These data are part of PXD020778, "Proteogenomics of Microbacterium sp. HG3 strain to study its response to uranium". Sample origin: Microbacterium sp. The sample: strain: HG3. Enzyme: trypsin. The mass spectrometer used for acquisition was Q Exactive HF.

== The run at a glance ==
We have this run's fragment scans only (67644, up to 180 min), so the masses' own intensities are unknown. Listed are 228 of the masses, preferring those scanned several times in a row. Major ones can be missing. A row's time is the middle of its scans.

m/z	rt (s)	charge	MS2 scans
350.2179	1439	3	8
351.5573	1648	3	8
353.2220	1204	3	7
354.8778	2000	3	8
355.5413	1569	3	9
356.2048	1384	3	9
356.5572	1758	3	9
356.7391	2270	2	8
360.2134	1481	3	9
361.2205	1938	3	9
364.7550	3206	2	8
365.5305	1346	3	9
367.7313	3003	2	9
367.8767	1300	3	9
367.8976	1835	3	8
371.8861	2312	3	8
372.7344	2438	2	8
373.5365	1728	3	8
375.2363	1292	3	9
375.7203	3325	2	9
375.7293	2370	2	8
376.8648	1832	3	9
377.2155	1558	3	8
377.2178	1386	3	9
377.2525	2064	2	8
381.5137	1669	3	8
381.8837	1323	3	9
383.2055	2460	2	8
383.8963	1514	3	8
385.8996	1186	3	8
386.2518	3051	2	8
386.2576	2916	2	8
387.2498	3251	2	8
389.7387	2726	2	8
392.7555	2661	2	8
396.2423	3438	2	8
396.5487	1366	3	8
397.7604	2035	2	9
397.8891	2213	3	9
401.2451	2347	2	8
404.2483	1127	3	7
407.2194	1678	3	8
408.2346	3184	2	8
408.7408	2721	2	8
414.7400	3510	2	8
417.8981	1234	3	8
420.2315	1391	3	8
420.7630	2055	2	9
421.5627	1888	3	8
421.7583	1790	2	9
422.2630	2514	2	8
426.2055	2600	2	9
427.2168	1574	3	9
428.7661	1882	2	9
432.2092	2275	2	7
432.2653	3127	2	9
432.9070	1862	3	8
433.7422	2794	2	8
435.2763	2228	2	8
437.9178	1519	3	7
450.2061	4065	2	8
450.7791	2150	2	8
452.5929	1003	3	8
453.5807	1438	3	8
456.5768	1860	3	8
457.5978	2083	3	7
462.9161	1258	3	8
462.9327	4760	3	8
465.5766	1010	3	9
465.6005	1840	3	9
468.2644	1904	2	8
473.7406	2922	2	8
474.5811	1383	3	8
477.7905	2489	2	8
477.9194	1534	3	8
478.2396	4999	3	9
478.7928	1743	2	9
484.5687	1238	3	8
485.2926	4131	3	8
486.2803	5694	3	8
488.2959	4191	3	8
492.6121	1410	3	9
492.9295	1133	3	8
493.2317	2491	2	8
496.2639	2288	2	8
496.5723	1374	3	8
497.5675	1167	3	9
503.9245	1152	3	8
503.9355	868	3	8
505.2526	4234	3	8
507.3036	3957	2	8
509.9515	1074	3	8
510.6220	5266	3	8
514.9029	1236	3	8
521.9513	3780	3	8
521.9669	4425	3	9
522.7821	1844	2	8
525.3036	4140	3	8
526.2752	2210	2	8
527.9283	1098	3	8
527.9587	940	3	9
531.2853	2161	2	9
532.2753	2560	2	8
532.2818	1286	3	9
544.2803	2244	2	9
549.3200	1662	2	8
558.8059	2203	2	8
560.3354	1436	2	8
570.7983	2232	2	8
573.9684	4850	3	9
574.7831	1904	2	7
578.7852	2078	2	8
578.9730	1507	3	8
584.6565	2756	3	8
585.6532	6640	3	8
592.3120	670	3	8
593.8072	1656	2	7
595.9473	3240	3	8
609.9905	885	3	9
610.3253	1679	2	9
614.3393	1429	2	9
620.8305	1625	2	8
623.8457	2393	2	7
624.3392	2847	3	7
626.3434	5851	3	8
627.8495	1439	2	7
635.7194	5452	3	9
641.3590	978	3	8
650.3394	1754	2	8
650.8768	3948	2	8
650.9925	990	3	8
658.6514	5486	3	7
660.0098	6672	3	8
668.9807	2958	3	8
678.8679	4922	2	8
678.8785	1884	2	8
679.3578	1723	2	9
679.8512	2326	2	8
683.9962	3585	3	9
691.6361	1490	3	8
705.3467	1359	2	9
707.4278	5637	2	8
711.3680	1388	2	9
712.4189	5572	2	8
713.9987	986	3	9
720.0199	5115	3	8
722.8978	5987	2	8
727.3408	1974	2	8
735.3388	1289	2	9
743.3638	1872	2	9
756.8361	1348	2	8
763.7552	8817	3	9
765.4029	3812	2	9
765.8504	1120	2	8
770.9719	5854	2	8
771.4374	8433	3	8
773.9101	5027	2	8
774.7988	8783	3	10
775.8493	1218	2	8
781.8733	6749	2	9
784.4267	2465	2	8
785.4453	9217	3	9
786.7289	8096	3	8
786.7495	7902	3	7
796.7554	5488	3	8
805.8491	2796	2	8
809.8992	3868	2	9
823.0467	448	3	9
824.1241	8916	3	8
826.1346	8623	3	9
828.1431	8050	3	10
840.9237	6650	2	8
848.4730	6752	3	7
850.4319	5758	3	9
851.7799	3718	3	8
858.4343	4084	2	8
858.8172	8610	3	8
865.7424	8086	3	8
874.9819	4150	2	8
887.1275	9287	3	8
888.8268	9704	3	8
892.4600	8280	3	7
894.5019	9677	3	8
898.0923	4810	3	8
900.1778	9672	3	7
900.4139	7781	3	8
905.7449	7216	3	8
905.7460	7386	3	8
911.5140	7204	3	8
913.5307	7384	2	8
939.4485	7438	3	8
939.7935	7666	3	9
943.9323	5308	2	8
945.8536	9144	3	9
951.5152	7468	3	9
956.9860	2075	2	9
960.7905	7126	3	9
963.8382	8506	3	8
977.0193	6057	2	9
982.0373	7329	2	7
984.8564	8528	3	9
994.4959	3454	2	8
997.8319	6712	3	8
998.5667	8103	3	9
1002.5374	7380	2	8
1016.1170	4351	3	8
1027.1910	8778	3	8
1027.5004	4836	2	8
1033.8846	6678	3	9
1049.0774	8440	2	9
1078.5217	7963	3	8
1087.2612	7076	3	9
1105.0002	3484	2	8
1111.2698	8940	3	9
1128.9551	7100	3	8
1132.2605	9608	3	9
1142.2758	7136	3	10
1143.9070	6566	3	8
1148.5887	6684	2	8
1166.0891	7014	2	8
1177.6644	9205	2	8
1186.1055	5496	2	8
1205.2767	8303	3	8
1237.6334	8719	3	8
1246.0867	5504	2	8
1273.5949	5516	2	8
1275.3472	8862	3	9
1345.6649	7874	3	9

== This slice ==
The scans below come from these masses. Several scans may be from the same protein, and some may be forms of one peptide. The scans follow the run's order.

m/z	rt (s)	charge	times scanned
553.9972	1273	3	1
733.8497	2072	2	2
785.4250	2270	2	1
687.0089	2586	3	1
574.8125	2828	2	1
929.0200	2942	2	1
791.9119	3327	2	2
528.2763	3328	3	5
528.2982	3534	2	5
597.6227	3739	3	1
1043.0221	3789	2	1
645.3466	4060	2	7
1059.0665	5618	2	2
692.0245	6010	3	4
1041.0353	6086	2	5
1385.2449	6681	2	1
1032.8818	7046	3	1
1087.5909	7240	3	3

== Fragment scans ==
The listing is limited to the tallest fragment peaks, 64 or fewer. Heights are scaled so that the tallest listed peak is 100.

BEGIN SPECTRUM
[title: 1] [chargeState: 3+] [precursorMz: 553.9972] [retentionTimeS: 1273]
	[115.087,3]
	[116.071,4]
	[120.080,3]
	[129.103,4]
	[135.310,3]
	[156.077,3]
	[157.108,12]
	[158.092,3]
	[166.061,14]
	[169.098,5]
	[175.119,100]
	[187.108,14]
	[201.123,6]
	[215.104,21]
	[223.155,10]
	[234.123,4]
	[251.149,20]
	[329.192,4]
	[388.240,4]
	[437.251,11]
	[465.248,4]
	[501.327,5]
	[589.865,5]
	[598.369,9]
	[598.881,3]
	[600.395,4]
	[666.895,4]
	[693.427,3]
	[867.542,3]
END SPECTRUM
Candidates, best first:
1. VDIHTARPGIVIGRR (0.99)
Ion assignments: 175.12 [y1+] | 215.10 [b2+] | 251.15 [IH internal] | 187.11 [a2+] | 157.11 [y1-H2O+] | 437.25 [a4+] | 223.16 [IH-CO internal] | 598.37 [y11++] | 501.33 [y4+] | 589.87 [y11-NH3++] | 329.19 [TAR internal] | 465.25 [b4+] | 388.24 [y3+] | 600.40 [y5+] | 666.90 [y12++] | 158.09 [y1-NH3+] | 867.54 [y8+]

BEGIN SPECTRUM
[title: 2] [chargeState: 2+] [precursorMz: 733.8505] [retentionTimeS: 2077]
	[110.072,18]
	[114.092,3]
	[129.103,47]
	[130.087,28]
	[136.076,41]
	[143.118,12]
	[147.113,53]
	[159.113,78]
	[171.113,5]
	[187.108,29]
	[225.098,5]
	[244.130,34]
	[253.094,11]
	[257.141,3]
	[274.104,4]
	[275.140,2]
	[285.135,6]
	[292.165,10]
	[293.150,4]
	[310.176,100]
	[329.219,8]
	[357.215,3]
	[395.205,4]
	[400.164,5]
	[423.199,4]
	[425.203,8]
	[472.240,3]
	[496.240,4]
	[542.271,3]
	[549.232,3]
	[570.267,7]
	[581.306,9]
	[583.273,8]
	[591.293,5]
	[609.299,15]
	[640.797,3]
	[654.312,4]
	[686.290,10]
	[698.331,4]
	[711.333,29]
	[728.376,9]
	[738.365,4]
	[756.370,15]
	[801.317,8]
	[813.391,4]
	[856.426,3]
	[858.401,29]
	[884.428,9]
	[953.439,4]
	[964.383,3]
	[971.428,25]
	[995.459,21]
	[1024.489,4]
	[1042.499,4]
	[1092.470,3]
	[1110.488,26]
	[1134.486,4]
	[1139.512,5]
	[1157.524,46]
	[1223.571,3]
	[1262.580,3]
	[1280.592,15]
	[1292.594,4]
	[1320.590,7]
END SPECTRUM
Candidates, best first:
1. SVGIDHFGASADYK (0.99)
Ion assignments: 310.18 [y2+] | 159.11 [a2+] | 147.11 [y1+] | 129.10 [y1-H2O+] | 1157.52 [b12+] | 136.08 [imm(Y)] | 244.13 [b3+] | 187.11 [b2+] | 711.33 [y7+] | 858.40 [y8+] | 130.09 [y1-NH3+] | 1110.49 [y10+] | 995.46 [y9+] | 110.07 [imm(H)] | 756.37 [b7+] | 609.30 [b6+] | 1280.59 [y12+] | 143.12 [GI-CO internal] | 253.09 [DH internal] | 292.17 [y2-H2O+] | 581.31 [a6+] | 728.38 [a7+] | 884.43 [b9+] | 329.22 [a4+] | 425.20 [y3+] | 583.27 [y5+] | 1320.59 [b13+] | 285.14 [HF internal] | 1139.51 [b12-H2O+] | 591.29 [b6-H2O+] | 225.10 [DH-CO internal] | 400.16 [DHF internal] | 171.11 [GI internal] | 423.20 [GIDH internal] | 813.39 [b8+] | 654.31 [y6+] | 1292.59 [a13+] | 274.10 [SAD internal] | 1042.50 [b11+] | 738.37 [b7-H2O+] | 1024.49 [b11-H2O+] | 496.24 [y4+] | 293.15 [y2-NH3+] | 640.80 [y12++] | 1092.47 [y10-H2O+] | 357.22 [b4+] | 1262.58 [y12-H2O+] | 257.14 [HF-CO internal] | 1223.57 [y11+] | 472.24 [b5+]

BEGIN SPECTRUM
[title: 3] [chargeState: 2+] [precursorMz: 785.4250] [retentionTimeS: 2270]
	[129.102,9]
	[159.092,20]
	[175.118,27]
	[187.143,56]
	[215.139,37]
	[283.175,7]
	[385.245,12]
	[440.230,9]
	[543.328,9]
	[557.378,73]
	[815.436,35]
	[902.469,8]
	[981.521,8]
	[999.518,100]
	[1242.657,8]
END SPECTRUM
Candidates, best first:
1. TIIGWPSPGKQNSGK (0.90)
Ion assignments: 999.52 [y10+] | 187.14 [a2+] | 215.14 [b2+] | 815.44 [y8+] | 159.09 [imm(W)] | 385.25 [b4+] | 129.10 [y1-H2O+] | 902.47 [y9+] | 283.18 [PGK internal]

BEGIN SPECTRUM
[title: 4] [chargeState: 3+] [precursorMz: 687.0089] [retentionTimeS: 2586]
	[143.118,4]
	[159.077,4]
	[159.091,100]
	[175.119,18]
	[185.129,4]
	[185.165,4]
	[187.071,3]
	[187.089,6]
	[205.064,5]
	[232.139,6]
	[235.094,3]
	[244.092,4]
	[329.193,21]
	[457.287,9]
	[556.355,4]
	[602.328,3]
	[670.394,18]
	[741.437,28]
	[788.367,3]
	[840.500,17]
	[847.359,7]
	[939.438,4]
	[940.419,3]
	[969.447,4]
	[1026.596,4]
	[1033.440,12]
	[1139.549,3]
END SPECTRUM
Candidates, best first:
1. M[Oxidation]GSGKGSPEWWVANVKPGR (0.99)
Ion assignments: 159.09 [imm(W)] | 741.44 [y7+] | 329.19 [y3+] | 175.12 [y1+] | 670.39 [y6+] | 840.50 [y8+] | 1033.44 [b10+] | 457.29 [y4+] | 847.36 [b9+] | 232.14 [y2+] | 205.06 [b2+] | 969.45 [b10-CH4SO+] | 1026.60 [y9+] | 556.36 [y5+]

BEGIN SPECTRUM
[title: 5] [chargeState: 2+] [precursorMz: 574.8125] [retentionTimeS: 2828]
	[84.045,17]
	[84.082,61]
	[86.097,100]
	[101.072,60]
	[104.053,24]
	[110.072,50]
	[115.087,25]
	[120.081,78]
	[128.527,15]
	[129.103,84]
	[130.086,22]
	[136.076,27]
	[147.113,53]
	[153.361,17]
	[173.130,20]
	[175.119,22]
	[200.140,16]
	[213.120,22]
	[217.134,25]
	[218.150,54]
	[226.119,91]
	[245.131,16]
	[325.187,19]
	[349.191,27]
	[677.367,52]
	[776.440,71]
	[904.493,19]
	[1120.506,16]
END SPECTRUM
Candidates, best first:
1. FPQVTGAVMAK (0.99)
Ion assignments: 129.10 [y1-H2O+] | 120.08 [imm(F)] | 776.44 [y8+] | 84.08 [imm(K-NH3)] | 101.07 [imm(Q)] | 218.15 [y2+] | 147.11 [y1+] | 677.37 [y7+] | 349.19 [y3+] | 217.13 [a2+] | 104.05 [imm(M)] | 130.09 [y1-NH3+] | 904.49 [y9+] | 325.19 [PQV internal] | 84.05 [imm(Q-NH3)] | 200.14 [y2-H2O+] | 245.13 [b2+]

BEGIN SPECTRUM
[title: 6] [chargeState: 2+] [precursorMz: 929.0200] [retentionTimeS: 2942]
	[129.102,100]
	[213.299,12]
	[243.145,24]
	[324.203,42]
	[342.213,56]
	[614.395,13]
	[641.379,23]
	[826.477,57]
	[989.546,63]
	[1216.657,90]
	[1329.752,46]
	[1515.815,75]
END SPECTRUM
Candidates, best first:
1. GGKVWINIYPDRPLTK (0.90)
Ion assignments: 129.10 [y1-H2O+] | 1216.66 [y10+] | 1515.82 [y12+] | 989.55 [y8+] | 826.48 [y7+] | 342.21 [b4+] | 1329.75 [y11+] | 324.20 [b4-H2O+] | 243.15 [b3+] | 641.38 [b6+] | 614.40 [y5+]

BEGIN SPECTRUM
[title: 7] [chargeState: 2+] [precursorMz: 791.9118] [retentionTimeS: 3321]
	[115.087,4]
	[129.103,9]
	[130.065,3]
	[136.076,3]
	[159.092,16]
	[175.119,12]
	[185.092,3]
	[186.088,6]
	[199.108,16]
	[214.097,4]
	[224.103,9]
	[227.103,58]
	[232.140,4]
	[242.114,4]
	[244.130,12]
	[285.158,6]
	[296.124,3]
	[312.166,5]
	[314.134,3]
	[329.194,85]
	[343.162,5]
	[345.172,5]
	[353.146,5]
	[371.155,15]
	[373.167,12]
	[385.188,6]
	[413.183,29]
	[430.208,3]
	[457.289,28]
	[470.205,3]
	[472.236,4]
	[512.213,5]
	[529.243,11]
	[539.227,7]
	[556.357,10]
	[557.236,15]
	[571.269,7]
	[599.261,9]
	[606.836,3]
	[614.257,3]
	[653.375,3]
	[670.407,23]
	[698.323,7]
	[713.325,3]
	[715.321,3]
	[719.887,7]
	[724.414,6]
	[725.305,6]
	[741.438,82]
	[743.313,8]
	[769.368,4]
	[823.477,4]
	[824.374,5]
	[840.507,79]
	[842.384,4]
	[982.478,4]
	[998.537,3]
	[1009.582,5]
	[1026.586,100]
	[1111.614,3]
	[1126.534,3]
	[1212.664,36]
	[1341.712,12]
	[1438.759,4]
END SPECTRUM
Against scan 4, this peptide measures about 476.20 Da lighter. The peaks in common include that scan's y2+, y3+, y4+, y5+, y6+, y7+, y8+ and y9+. Shifted by that mass: scan 4's b9+ to 371.16 (b4+ here), b10+ to 557.24 (b5+ here).
Candidates, best first:
1. GSPEWWVANVKPGR (0.99)
Ion assignments: 1026.59 [y9+] | 329.19 [y3+] | 741.44 [y7+] | 840.51 [y8+] | 227.10 [PE internal] | 1212.66 [y10+] | 413.18 [PEW internal] | 457.29 [y4+] | 670.41 [y6+] | 159.09 [imm(W)] | 199.11 [PE-CO internal] | 371.16 [b4+] | 557.24 [b5+] | 175.12 [y1+] | 373.17 [WW internal] | 1341.71 [y11+] | 529.24 [a5+] | 556.36 [y5+] | 599.26 [PEWW internal] | 224.10 [b3-H2O+] | 743.31 [b6+] | 719.89 [y12++] | 539.23 [b5-H2O+] | 724.41 [y7-NH3+] | 725.31 [b6-H2O+] | 186.09 [AN internal] | 285.16 [VAN internal] | 312.17 [y3-NH3+] | 343.16 [a4+] | 824.37 [b7-H2O+] | 353.15 [b4-H2O+] | 345.17 [WW-CO internal] | 232.14 [y2+] | 242.11 [b3+] | 1438.76 [y12+] | 472.24 [WWV internal] | 769.37 [PEWWVA internal] | 842.38 [b7+] | 823.48 [y8-NH3+] | 314.13 [SPE internal] | 715.32 [a6+] | 185.09 [SP internal] | 606.84 [y10++] | 653.38 [y6-NH3+] | 1126.53 [b10+] | 296.12 [SPE-H2O internal]

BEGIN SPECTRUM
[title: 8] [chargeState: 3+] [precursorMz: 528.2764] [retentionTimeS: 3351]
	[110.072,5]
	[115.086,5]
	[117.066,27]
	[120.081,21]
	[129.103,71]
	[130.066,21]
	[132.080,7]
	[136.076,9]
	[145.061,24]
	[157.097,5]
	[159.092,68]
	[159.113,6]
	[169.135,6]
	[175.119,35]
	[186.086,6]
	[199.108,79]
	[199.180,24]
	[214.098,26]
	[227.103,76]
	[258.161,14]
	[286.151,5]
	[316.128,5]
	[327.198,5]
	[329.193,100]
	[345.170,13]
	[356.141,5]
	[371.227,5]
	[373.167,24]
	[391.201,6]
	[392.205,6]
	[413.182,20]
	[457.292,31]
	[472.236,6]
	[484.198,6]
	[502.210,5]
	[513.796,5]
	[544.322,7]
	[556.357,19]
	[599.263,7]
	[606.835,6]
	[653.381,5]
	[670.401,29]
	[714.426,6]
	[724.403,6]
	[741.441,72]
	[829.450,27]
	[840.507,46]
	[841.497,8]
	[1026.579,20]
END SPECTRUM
The same neutral mass as scan 7, in a different charge state. The peaks in common include that scan's y3+, y4+, y5+, y6+, y7+, y8+, y9+ and y10++.
Candidates, best first:
1. GSPEWWVANVKPGR (0.99)
Ion assignments: 329.19 [y3+] | 199.11 [PE-CO internal] | 227.10 [PE internal] | 741.44 [y7+] | 159.09 [imm(W)] | 840.51 [y8+] | 175.12 [y1+] | 457.29 [y4+] | 670.40 [y6+] | 117.07 [a2+] | 373.17 [WW internal] | 145.06 [b2+] | 413.18 [PEW internal] | 1026.58 [y9+] | 556.36 [y5+] | 345.17 [WW-CO internal] | 599.26 [PEWW internal] | 472.24 [WWV internal] | 484.20 [EWW-H2O internal] | 724.40 [y7-NH3+] | 606.84 [y10++] | 186.09 [AN internal] | 502.21 [EWW internal] | 371.23 [y7++] | 653.38 [y6-NH3+] | 513.80 [y9++] | 316.13 [EW internal]

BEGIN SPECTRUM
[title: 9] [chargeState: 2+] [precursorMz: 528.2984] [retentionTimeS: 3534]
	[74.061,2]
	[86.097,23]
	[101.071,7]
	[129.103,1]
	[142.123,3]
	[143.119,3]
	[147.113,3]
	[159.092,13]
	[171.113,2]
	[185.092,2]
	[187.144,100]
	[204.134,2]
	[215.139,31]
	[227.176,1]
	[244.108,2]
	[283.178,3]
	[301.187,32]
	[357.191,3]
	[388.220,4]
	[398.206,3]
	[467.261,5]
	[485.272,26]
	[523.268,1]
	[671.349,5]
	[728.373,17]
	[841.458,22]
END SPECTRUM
Relative to scan 3, the neutral mass is about 514.25 Da lighter. Recurring here: that scan's b2+. Shifted by that mass: that scan's y8+ to 301.19 (y3+ here), y9+ to 388.22 (y4+ here), y10+ to 485.27 (y5+ here).
Candidates, best first:
1. TIIGWPSPGK (0.99)
Ion assignments: 187.14 [a2+] | 301.19 [y3+] | 215.14 [b2+] | 485.27 [y5+] | 86.10 [imm(L/I)] | 841.46 [y8+] | 728.37 [y7+] | 159.09 [imm(W)] | 671.35 [y6+] | 467.26 [y5-H2O+] | 388.22 [y4+] | 283.18 [y3-H2O+] | 143.12 [IG-CO internal] | 147.11 [y1+] | 357.19 [IGW internal] | 204.13 [y2+] | 244.11 [GW internal] | 185.09 [PS internal] | 74.06 [a1+] | 171.11 [IG internal] | 129.10 [y1-H2O+] | 227.18 [II internal]

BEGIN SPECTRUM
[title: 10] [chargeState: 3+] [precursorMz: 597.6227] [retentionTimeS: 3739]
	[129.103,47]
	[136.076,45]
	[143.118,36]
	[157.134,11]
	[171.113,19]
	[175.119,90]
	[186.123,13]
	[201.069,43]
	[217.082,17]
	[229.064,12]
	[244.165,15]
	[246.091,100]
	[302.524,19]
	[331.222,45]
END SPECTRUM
Candidates, best first:
1. MNVSELQWDEIDRR (0.35)
Ion assignments: 246.09 [b2+] | 175.12 [y1+] | 331.22 [y2+] | 217.08 [SE internal] | 229.06 [b2-NH3+]

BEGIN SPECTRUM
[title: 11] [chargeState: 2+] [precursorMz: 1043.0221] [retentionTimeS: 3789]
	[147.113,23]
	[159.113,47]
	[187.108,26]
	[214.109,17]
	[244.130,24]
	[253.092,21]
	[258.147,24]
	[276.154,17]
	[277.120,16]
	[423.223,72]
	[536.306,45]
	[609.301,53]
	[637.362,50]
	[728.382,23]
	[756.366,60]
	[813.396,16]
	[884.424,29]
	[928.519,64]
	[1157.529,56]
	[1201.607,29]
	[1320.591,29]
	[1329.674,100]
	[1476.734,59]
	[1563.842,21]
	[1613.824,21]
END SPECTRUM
Compared with scan 2, this peptide measures about 618.34 Da heavier. Shared peaks include scan 2's b3+, b6+, b7+, b8+, b9+, b12+, b13+ and y1+. Shifted by that mass: that scan's y2+ to 928.52 (y7+ here), y5+ to 1201.61 (y10+ here), y7+ to 1329.67 (y12+ here), y8+ to 1476.73 (y13+ here), y9+ to 1613.82 (y14+ here).
Candidates, best first:
1. SVGIDHFGASADYKTLFEK (0.99)
Ion assignments: 1329.67 [y12+] | 423.22 [y3+] | 928.52 [y7+] | 756.37 [b7+] | 1476.73 [y13+] | 1157.53 [b12+] | 609.30 [b6+] | 637.36 [y5+] | 159.11 [a2+] | 536.31 [y4+] | 1201.61 [y10+] | 1320.59 [b13+] | 884.42 [b9+] | 187.11 [b2+] | 244.13 [b3+] | 258.15 [y2-H2O+] | 147.11 [y1+] | 253.09 [DH internal] | 1613.82 [y14+] | 276.15 [y2+] | 813.40 [b8+] | 277.12 [FE internal]

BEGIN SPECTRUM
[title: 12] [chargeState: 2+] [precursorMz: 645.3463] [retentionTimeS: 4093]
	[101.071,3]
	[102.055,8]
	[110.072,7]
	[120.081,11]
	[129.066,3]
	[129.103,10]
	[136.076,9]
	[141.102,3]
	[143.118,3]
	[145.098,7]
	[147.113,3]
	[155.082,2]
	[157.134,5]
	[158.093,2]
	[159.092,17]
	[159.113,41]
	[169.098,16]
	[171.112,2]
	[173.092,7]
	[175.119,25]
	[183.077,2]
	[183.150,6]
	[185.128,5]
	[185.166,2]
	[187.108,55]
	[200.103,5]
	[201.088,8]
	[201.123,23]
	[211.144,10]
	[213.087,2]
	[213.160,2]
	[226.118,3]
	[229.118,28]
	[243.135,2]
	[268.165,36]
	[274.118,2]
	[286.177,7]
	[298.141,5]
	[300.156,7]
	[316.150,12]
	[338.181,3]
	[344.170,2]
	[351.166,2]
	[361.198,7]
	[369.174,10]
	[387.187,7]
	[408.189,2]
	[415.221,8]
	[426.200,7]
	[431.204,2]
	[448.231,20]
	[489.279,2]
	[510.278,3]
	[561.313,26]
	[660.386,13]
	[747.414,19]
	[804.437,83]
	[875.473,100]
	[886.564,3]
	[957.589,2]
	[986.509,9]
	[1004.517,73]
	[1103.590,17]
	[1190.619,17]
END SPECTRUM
Candidates, best first:
1. VSVEAGSVLSWR (0.99)
Ion assignments: 875.47 [y8+] | 804.44 [y7+] | 1004.52 [y9+] | 187.11 [b2+] | 159.11 [a2+] | 268.17 [b3-H2O+] | 229.12 [VE internal] | 561.31 [y4+] | 175.12 [y1+] | 201.12 [LS internal] | 448.23 [y3+] | 747.41 [y6+] | 1190.62 [y11+] | 159.09 [imm(W)] | 1103.59 [y10+] | 169.10 [b2-H2O+] | 660.39 [y5+] | 316.15 [SVE internal] | 986.51 [y9-H2O+] | 415.22 [b4+] | 102.06 [imm(E)] | 201.09 [EA internal] | 361.20 [y2+] | 387.19 [SVEA internal] | 173.09 [EA-CO internal] | 300.16 [VEA internal] | 286.18 [b3+] | 298.14 [SVE-H2O internal] | 101.07 [AG-CO internal] | 129.07 [AG internal] | 183.08 [EA-H2O internal] | 274.12 [SW internal] | 344.17 [y2-NH3+] | 185.17 [VL-CO internal] | 431.20 [y3-NH3+] | 213.16 [VL internal] | 158.09 [y1-NH3+]

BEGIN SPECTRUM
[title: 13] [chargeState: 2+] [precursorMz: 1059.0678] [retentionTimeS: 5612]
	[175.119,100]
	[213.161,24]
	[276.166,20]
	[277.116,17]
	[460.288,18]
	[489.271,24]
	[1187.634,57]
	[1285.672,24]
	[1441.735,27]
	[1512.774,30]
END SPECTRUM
Candidates, best first:
1. VLFEVAGVDEELAREALTR (0.90)
Ion assignments: 175.12 [y1+] | 1187.63 [y10+] | 1512.77 [y14-NH3+] | 1441.74 [y13-NH3+] | 489.27 [b4+] | 213.16 [b2+] | 276.17 [y2+] | 460.29 [y4+] | 277.12 [FE internal]

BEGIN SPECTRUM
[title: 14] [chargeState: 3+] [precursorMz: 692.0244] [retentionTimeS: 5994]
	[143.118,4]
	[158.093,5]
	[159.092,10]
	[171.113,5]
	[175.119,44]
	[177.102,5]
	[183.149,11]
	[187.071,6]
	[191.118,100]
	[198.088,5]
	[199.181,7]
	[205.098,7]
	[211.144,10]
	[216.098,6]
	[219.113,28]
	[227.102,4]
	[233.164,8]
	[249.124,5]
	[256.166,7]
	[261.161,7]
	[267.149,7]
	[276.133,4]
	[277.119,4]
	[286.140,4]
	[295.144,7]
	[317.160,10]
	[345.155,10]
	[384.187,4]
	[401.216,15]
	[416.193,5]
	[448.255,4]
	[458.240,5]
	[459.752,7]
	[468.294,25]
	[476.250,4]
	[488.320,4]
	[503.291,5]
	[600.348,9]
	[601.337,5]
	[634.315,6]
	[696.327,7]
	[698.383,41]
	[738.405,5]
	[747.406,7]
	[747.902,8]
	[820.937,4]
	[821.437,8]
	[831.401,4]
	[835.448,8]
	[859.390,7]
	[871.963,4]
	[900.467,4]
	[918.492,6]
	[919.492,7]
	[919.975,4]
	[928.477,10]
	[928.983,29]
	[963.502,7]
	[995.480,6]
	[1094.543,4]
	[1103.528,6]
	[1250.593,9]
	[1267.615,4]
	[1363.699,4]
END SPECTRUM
Candidates, best first:
1. AFGGTFLIFSDYMRPPVR (0.90)
Ion assignments: 191.12 [a2+] | 175.12 [y1+] | 219.11 [b2+] | 468.29 [y4+] | 928.48 [y16++] | 1250.59 [y10-NH3+] | 747.90 [y12++ M+1] | 821.44 [y13++ M+1] | 233.16 [FL-CO internal] | 261.16 [FL internal] | 919.49 [y7+ M+1] | 459.75 [y7++] | 747.41 [y12++] | 205.10 [FG internal] | 918.49 [y7+] | 1103.53 [y9-NH3+] | 216.10 [GGT internal] | 634.32 [y10++] | 249.12 [TF internal] | 416.19 [b5-H2O+] | 198.09 [GGT-H2O internal] | 738.41 [y6-NH3+] | 158.09 [y1-NH3+] | 177.10 [FG-CO internal] | 1363.70 [y11-NH3+] | 820.94 [y13++] | 1267.62 [y10+] | 919.98 [y16-NH3++] | 276.13 [b3+]

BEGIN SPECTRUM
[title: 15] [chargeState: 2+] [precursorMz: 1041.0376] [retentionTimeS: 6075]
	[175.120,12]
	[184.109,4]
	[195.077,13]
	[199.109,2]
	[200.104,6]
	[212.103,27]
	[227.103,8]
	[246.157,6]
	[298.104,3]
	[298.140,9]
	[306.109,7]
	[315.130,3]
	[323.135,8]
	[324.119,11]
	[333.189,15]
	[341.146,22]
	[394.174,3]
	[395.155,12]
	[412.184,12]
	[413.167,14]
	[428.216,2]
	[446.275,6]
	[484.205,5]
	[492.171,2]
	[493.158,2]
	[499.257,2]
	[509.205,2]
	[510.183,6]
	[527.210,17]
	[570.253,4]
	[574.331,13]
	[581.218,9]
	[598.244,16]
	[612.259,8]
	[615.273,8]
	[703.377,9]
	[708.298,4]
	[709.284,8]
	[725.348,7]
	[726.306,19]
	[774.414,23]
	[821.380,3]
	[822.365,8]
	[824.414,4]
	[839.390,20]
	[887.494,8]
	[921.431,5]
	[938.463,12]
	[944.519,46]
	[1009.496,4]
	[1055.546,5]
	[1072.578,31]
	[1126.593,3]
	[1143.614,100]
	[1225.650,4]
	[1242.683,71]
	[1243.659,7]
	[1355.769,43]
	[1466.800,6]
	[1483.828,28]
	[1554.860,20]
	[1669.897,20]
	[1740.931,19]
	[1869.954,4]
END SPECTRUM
Candidates, best first:
1. NPEADAQLVAQGIAEQLSAR (0.99)
Ion assignments: 1143.61 [y11+] | 1242.68 [y12+] | 944.52 [y9+] | 1355.77 [y13+] | 1072.58 [y10+] | 1483.83 [y14+] | 212.10 [b2+] | 774.41 [y7+] | 341.15 [b3+] | 1669.90 [y16+] | 839.39 [b8+] | 1554.86 [y15+] | 726.31 [b7+] | 1740.93 [y17+] | 527.21 [b5+] | 598.24 [b6+] | 333.19 [y3+] | 413.17 [PEAD internal] | 574.33 [y5+] | 195.08 [b2-NH3+] | 395.16 [b4-NH3+] | 412.18 [b4+] | 175.12 [y1+] | 938.46 [b9+] | 324.12 [b3-NH3+] | 703.38 [y6+] | 581.22 [b6-NH3+] | 298.14 [PEA internal] | 709.28 [b7-NH3+] | 822.37 [b8-NH3+] | 227.10 [PE internal] | 612.26 [PEADAQ internal] | 887.49 [y8+] | 323.14 [b3-H2O+] | 246.16 [y2+] | 200.10 [AQ internal] | 446.28 [y4+] | 510.18 [b5-NH3+] | 1466.80 [y14-NH3+] | 484.21 [PEADA internal] | 1055.55 [y10-NH3+] | 921.43 [b9-NH3+] | 708.30 [b7-H2O+] | 184.11 [a2+] | 1869.95 [y18+] | 1225.65 [y12-NH3+] | 570.25 [a6+] | 1009.50 [b10+] | 1126.59 [y11-NH3+] | 394.17 [b4-H2O+] | 821.38 [b8-H2O+] | 315.13 [DAQ internal] | 199.11 [PE-CO internal] | 428.22 [DAQL internal] | 509.21 [b5-H2O+]

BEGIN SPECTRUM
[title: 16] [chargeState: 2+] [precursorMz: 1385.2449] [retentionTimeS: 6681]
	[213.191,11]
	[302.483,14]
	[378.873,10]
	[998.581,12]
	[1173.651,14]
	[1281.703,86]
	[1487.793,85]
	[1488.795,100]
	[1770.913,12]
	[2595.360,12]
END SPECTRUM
Candidates, best first:
1. AIPNFTVVRPADANETAATWLEILR selected as M+1 (0.60)
Ion assignments: 1488.80 [y13+ M+1] | 1281.70 [b12+] | 1487.79 [y13+] | 1770.91 [y16+] | 998.58 [b9+]

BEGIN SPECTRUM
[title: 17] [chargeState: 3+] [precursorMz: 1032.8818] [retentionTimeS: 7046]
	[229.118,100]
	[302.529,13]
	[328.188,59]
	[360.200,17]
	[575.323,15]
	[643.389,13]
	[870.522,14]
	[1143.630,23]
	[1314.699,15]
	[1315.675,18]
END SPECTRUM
Candidates, best first:
1. GAYVLAEAPN[Deamidated]GTPDVIIVATGSEVQLAVNAR (0.50)
2. GAYVLAEAPNGTPDVIIVATGSEVQLAVNAR selected as M+1 (0.10)
Ion assignments for the leading candidate: 328.19 [DVI internal] | 1143.63 [y11+] | 360.20 [y3+] | 575.32 [b6+] | 870.52 [y8+] | 643.39 [y6+]

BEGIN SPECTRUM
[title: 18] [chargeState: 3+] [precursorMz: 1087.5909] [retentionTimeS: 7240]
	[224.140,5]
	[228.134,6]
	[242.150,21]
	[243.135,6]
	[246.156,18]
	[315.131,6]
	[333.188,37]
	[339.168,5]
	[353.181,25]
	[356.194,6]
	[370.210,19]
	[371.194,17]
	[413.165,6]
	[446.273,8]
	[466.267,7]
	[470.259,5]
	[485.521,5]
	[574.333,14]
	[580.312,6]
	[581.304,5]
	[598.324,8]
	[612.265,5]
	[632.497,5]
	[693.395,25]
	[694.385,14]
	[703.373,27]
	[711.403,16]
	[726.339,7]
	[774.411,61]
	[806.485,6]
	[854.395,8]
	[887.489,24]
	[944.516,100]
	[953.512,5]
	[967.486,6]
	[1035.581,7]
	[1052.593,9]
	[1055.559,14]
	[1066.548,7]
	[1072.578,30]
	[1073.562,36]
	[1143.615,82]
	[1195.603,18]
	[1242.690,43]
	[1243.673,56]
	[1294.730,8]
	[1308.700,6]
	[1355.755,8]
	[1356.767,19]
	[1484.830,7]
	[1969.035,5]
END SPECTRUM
Relative to scan 15, the neutral mass is about 1179.69 Da heavier. Recurring here: that scan's y6+, y7+, y8+, y9+, y10+, y11+, y12+ and y13+.
Candidates, best first:
1. QIQ[Deamidated]LNILEVKNPEADAQLVAQGIAEQLSAR (0.55)
2. QIQLN[Deamidated]ILEVKNPEADAQLVAQGIAEQLSAR (0.35)
3. Q[Deamidated]IQLNILEVKNPEADAQLVAQGIAEQLSAR (0.10)
Ion assignments for the leading candidate: 944.52 [y9+] | 1143.62 [y11+] | 774.41 [y7+] | 1242.69 [y12+] | 333.19 [y3+] | 1072.58 [y10+] | 703.37 [y6+] | 353.18 [b3-H2O+] | 693.40 [b6-H2O+] | 887.49 [y8+] | 242.15 [b2+] | 370.21 [AQGI internal] | 246.16 [y2+] | 371.19 [b3+] | 711.40 [b6+] | 574.33 [y5+] | 694.39 [b6-NH3+] | 1055.56 [y10-NH3+] | 1052.59 [b9+] | 1355.76 [y13+] | 446.27 [y4+] | 1294.73 [b11+] | 598.32 [b5+] | 466.27 [b4-H2O+] | 1035.58 [b9-NH3+] | 413.17 [PEAD internal] | 580.31 [b5-H2O+] | 356.19 [VAQG internal] | 228.13 [LN internal] | 243.14 [IQ[Deamidated] internal] | 806.49 [b7-H2O+] | 315.13 [DAQ internal] | 470.26 [IQ[Deamidated]LN internal] | 224.14 [b2-H2O+] | 953.51 [b8+] | 581.30 [b5-NH3+] | 612.27 [PEADAQ internal]

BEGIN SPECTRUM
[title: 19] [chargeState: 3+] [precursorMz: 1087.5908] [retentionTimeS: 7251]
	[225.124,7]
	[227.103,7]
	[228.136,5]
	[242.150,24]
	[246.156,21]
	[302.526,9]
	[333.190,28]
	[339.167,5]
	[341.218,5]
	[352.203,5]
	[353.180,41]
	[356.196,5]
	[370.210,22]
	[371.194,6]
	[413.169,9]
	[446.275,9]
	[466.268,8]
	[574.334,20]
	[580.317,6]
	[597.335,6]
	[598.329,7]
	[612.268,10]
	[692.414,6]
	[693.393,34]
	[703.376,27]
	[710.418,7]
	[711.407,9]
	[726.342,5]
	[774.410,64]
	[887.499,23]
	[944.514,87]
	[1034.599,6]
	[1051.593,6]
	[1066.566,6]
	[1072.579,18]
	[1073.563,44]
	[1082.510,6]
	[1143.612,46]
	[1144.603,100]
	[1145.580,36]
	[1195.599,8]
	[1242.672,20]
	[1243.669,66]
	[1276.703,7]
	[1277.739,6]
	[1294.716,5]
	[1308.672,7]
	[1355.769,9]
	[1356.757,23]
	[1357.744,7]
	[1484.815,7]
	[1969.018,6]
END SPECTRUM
Relative to scan 15, the neutral mass is about 1179.69 Da heavier. The peaks in common include scan 15's y2+, y3+, y4+, y5+, y6+, y7+, y8+ and y9+.
Candidates, best first:
1. QIQLNILEVKNPEADAQLVAQ[Deamidated]GIAEQLSAR (0.90)
Ion assignments: 1144.60 [y11+] | 944.51 [y9+] | 1243.67 [y12+] | 774.41 [y7+] | 1073.56 [y10+] | 353.18 [b3-NH3+] | 693.39 [b6-NH3+] | 333.19 [y3+] | 703.38 [y6+] | 242.15 [b2+] | 1356.76 [y13+] | 887.50 [y8+] | 370.21 [b3+] | 246.16 [y2+] | 574.33 [y5+] | 612.27 [PEADAQ internal] | 446.28 [y4+] | 413.17 [PEAD internal] | 466.27 [b4-NH3+] | 1484.82 [y14+] | 227.10 [PE internal] | 710.42 [b6+] | 225.12 [b2-NH3+] | 580.32 [b5-NH3+] | 1034.60 [b9-NH3+] | 371.19 [EQL internal] | 597.34 [b5+] | 692.41 [b6-H2O+] | 341.22 [LNI internal] | 352.20 [b3-H2O+] | 356.20 [QLN internal] | 228.14 [LN internal]

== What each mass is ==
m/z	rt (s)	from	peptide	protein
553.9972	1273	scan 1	VDIHTARPGIVIGRR	rpsC
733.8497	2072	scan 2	SVGIDHFGASADYK	Transketolase (A0A4Y4BAK9)
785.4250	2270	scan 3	TIIGWPSPGKQNSGK	Transketolase (A0A4Y4BAK9)
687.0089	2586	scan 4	M[Oxidation]GSGKGSPEWWVANVKPGR	rplP
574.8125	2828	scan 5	FPQVTGAVMAK	-
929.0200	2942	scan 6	GGKVWINIYPDRPLTK	rplP
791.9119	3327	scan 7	GSPEWWVANVKPGR	rplP
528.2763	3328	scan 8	GSPEWWVANVKPGR	rplP
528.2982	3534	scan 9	TIIGWPSPGK	Transketolase (A0A4Y4BAK9)
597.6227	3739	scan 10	MNVSELQWDEIDRR (only a guess)	Transketolase (A0A4Y4BAK9), if the peptide is right
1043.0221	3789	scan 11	SVGIDHFGASADYKTLFEK	Transketolase (A0A4Y4BAK9)
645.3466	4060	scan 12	VSVEAGSVLSWR	Transketolase (A0A4Y4BAK9)
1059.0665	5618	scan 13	VLFEVAGVDEELAREALTR	rplP
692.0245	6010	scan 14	AFGGTFLIFSDYMRPPVR	Transketolase (A0A4Y4BAK9)
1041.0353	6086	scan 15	NPEADAQLVAQGIAEQLSAR	rpsC
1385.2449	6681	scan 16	AIPNFTVVRPADANETAATWLEILR selected as M+1 (uncertain)	Transketolase (A0A4Y4BAK9), if the peptide is right
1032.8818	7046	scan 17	GAYVLAEAPN[Deamidated]GTPDVIIVATGSEVQLAVNAR (only a guess)	Transketolase (A0A4Y4BAK9), if the peptide is right
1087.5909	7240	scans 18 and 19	QIQLNILEVKNPEADAQLVAQ[Deamidated]GIAEQLSAR	rpsC

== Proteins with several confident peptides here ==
- Scans 1, 15, 18 and 19: 3 peptides of 30S ribosomal protein S3 (rpsC, A0ACD4B4N2, Microbacterium maritypicum). These scans cover residues 70-84 and 102-131 of its 251 residues.
- Scans 2, 3, 9, 11, 12 and 14: 6 peptides of Transketolase (MLI01_27340, A0A4Y4BAK9, Microbacterium maritypicum). These scans cover residues 262-276, 453-470, 642-653 and 662-680 of its 705 residues. Scans 10, 16 and 17 may belong here too.
- Scans 4, 6, 7, 8 and 13: 4 peptides of 50S ribosomal protein L16 (rplP, A0ACD4B4L4, Microbacterium maritypicum). These scans cover residues 61-76 and 83-120 of its 139 residues.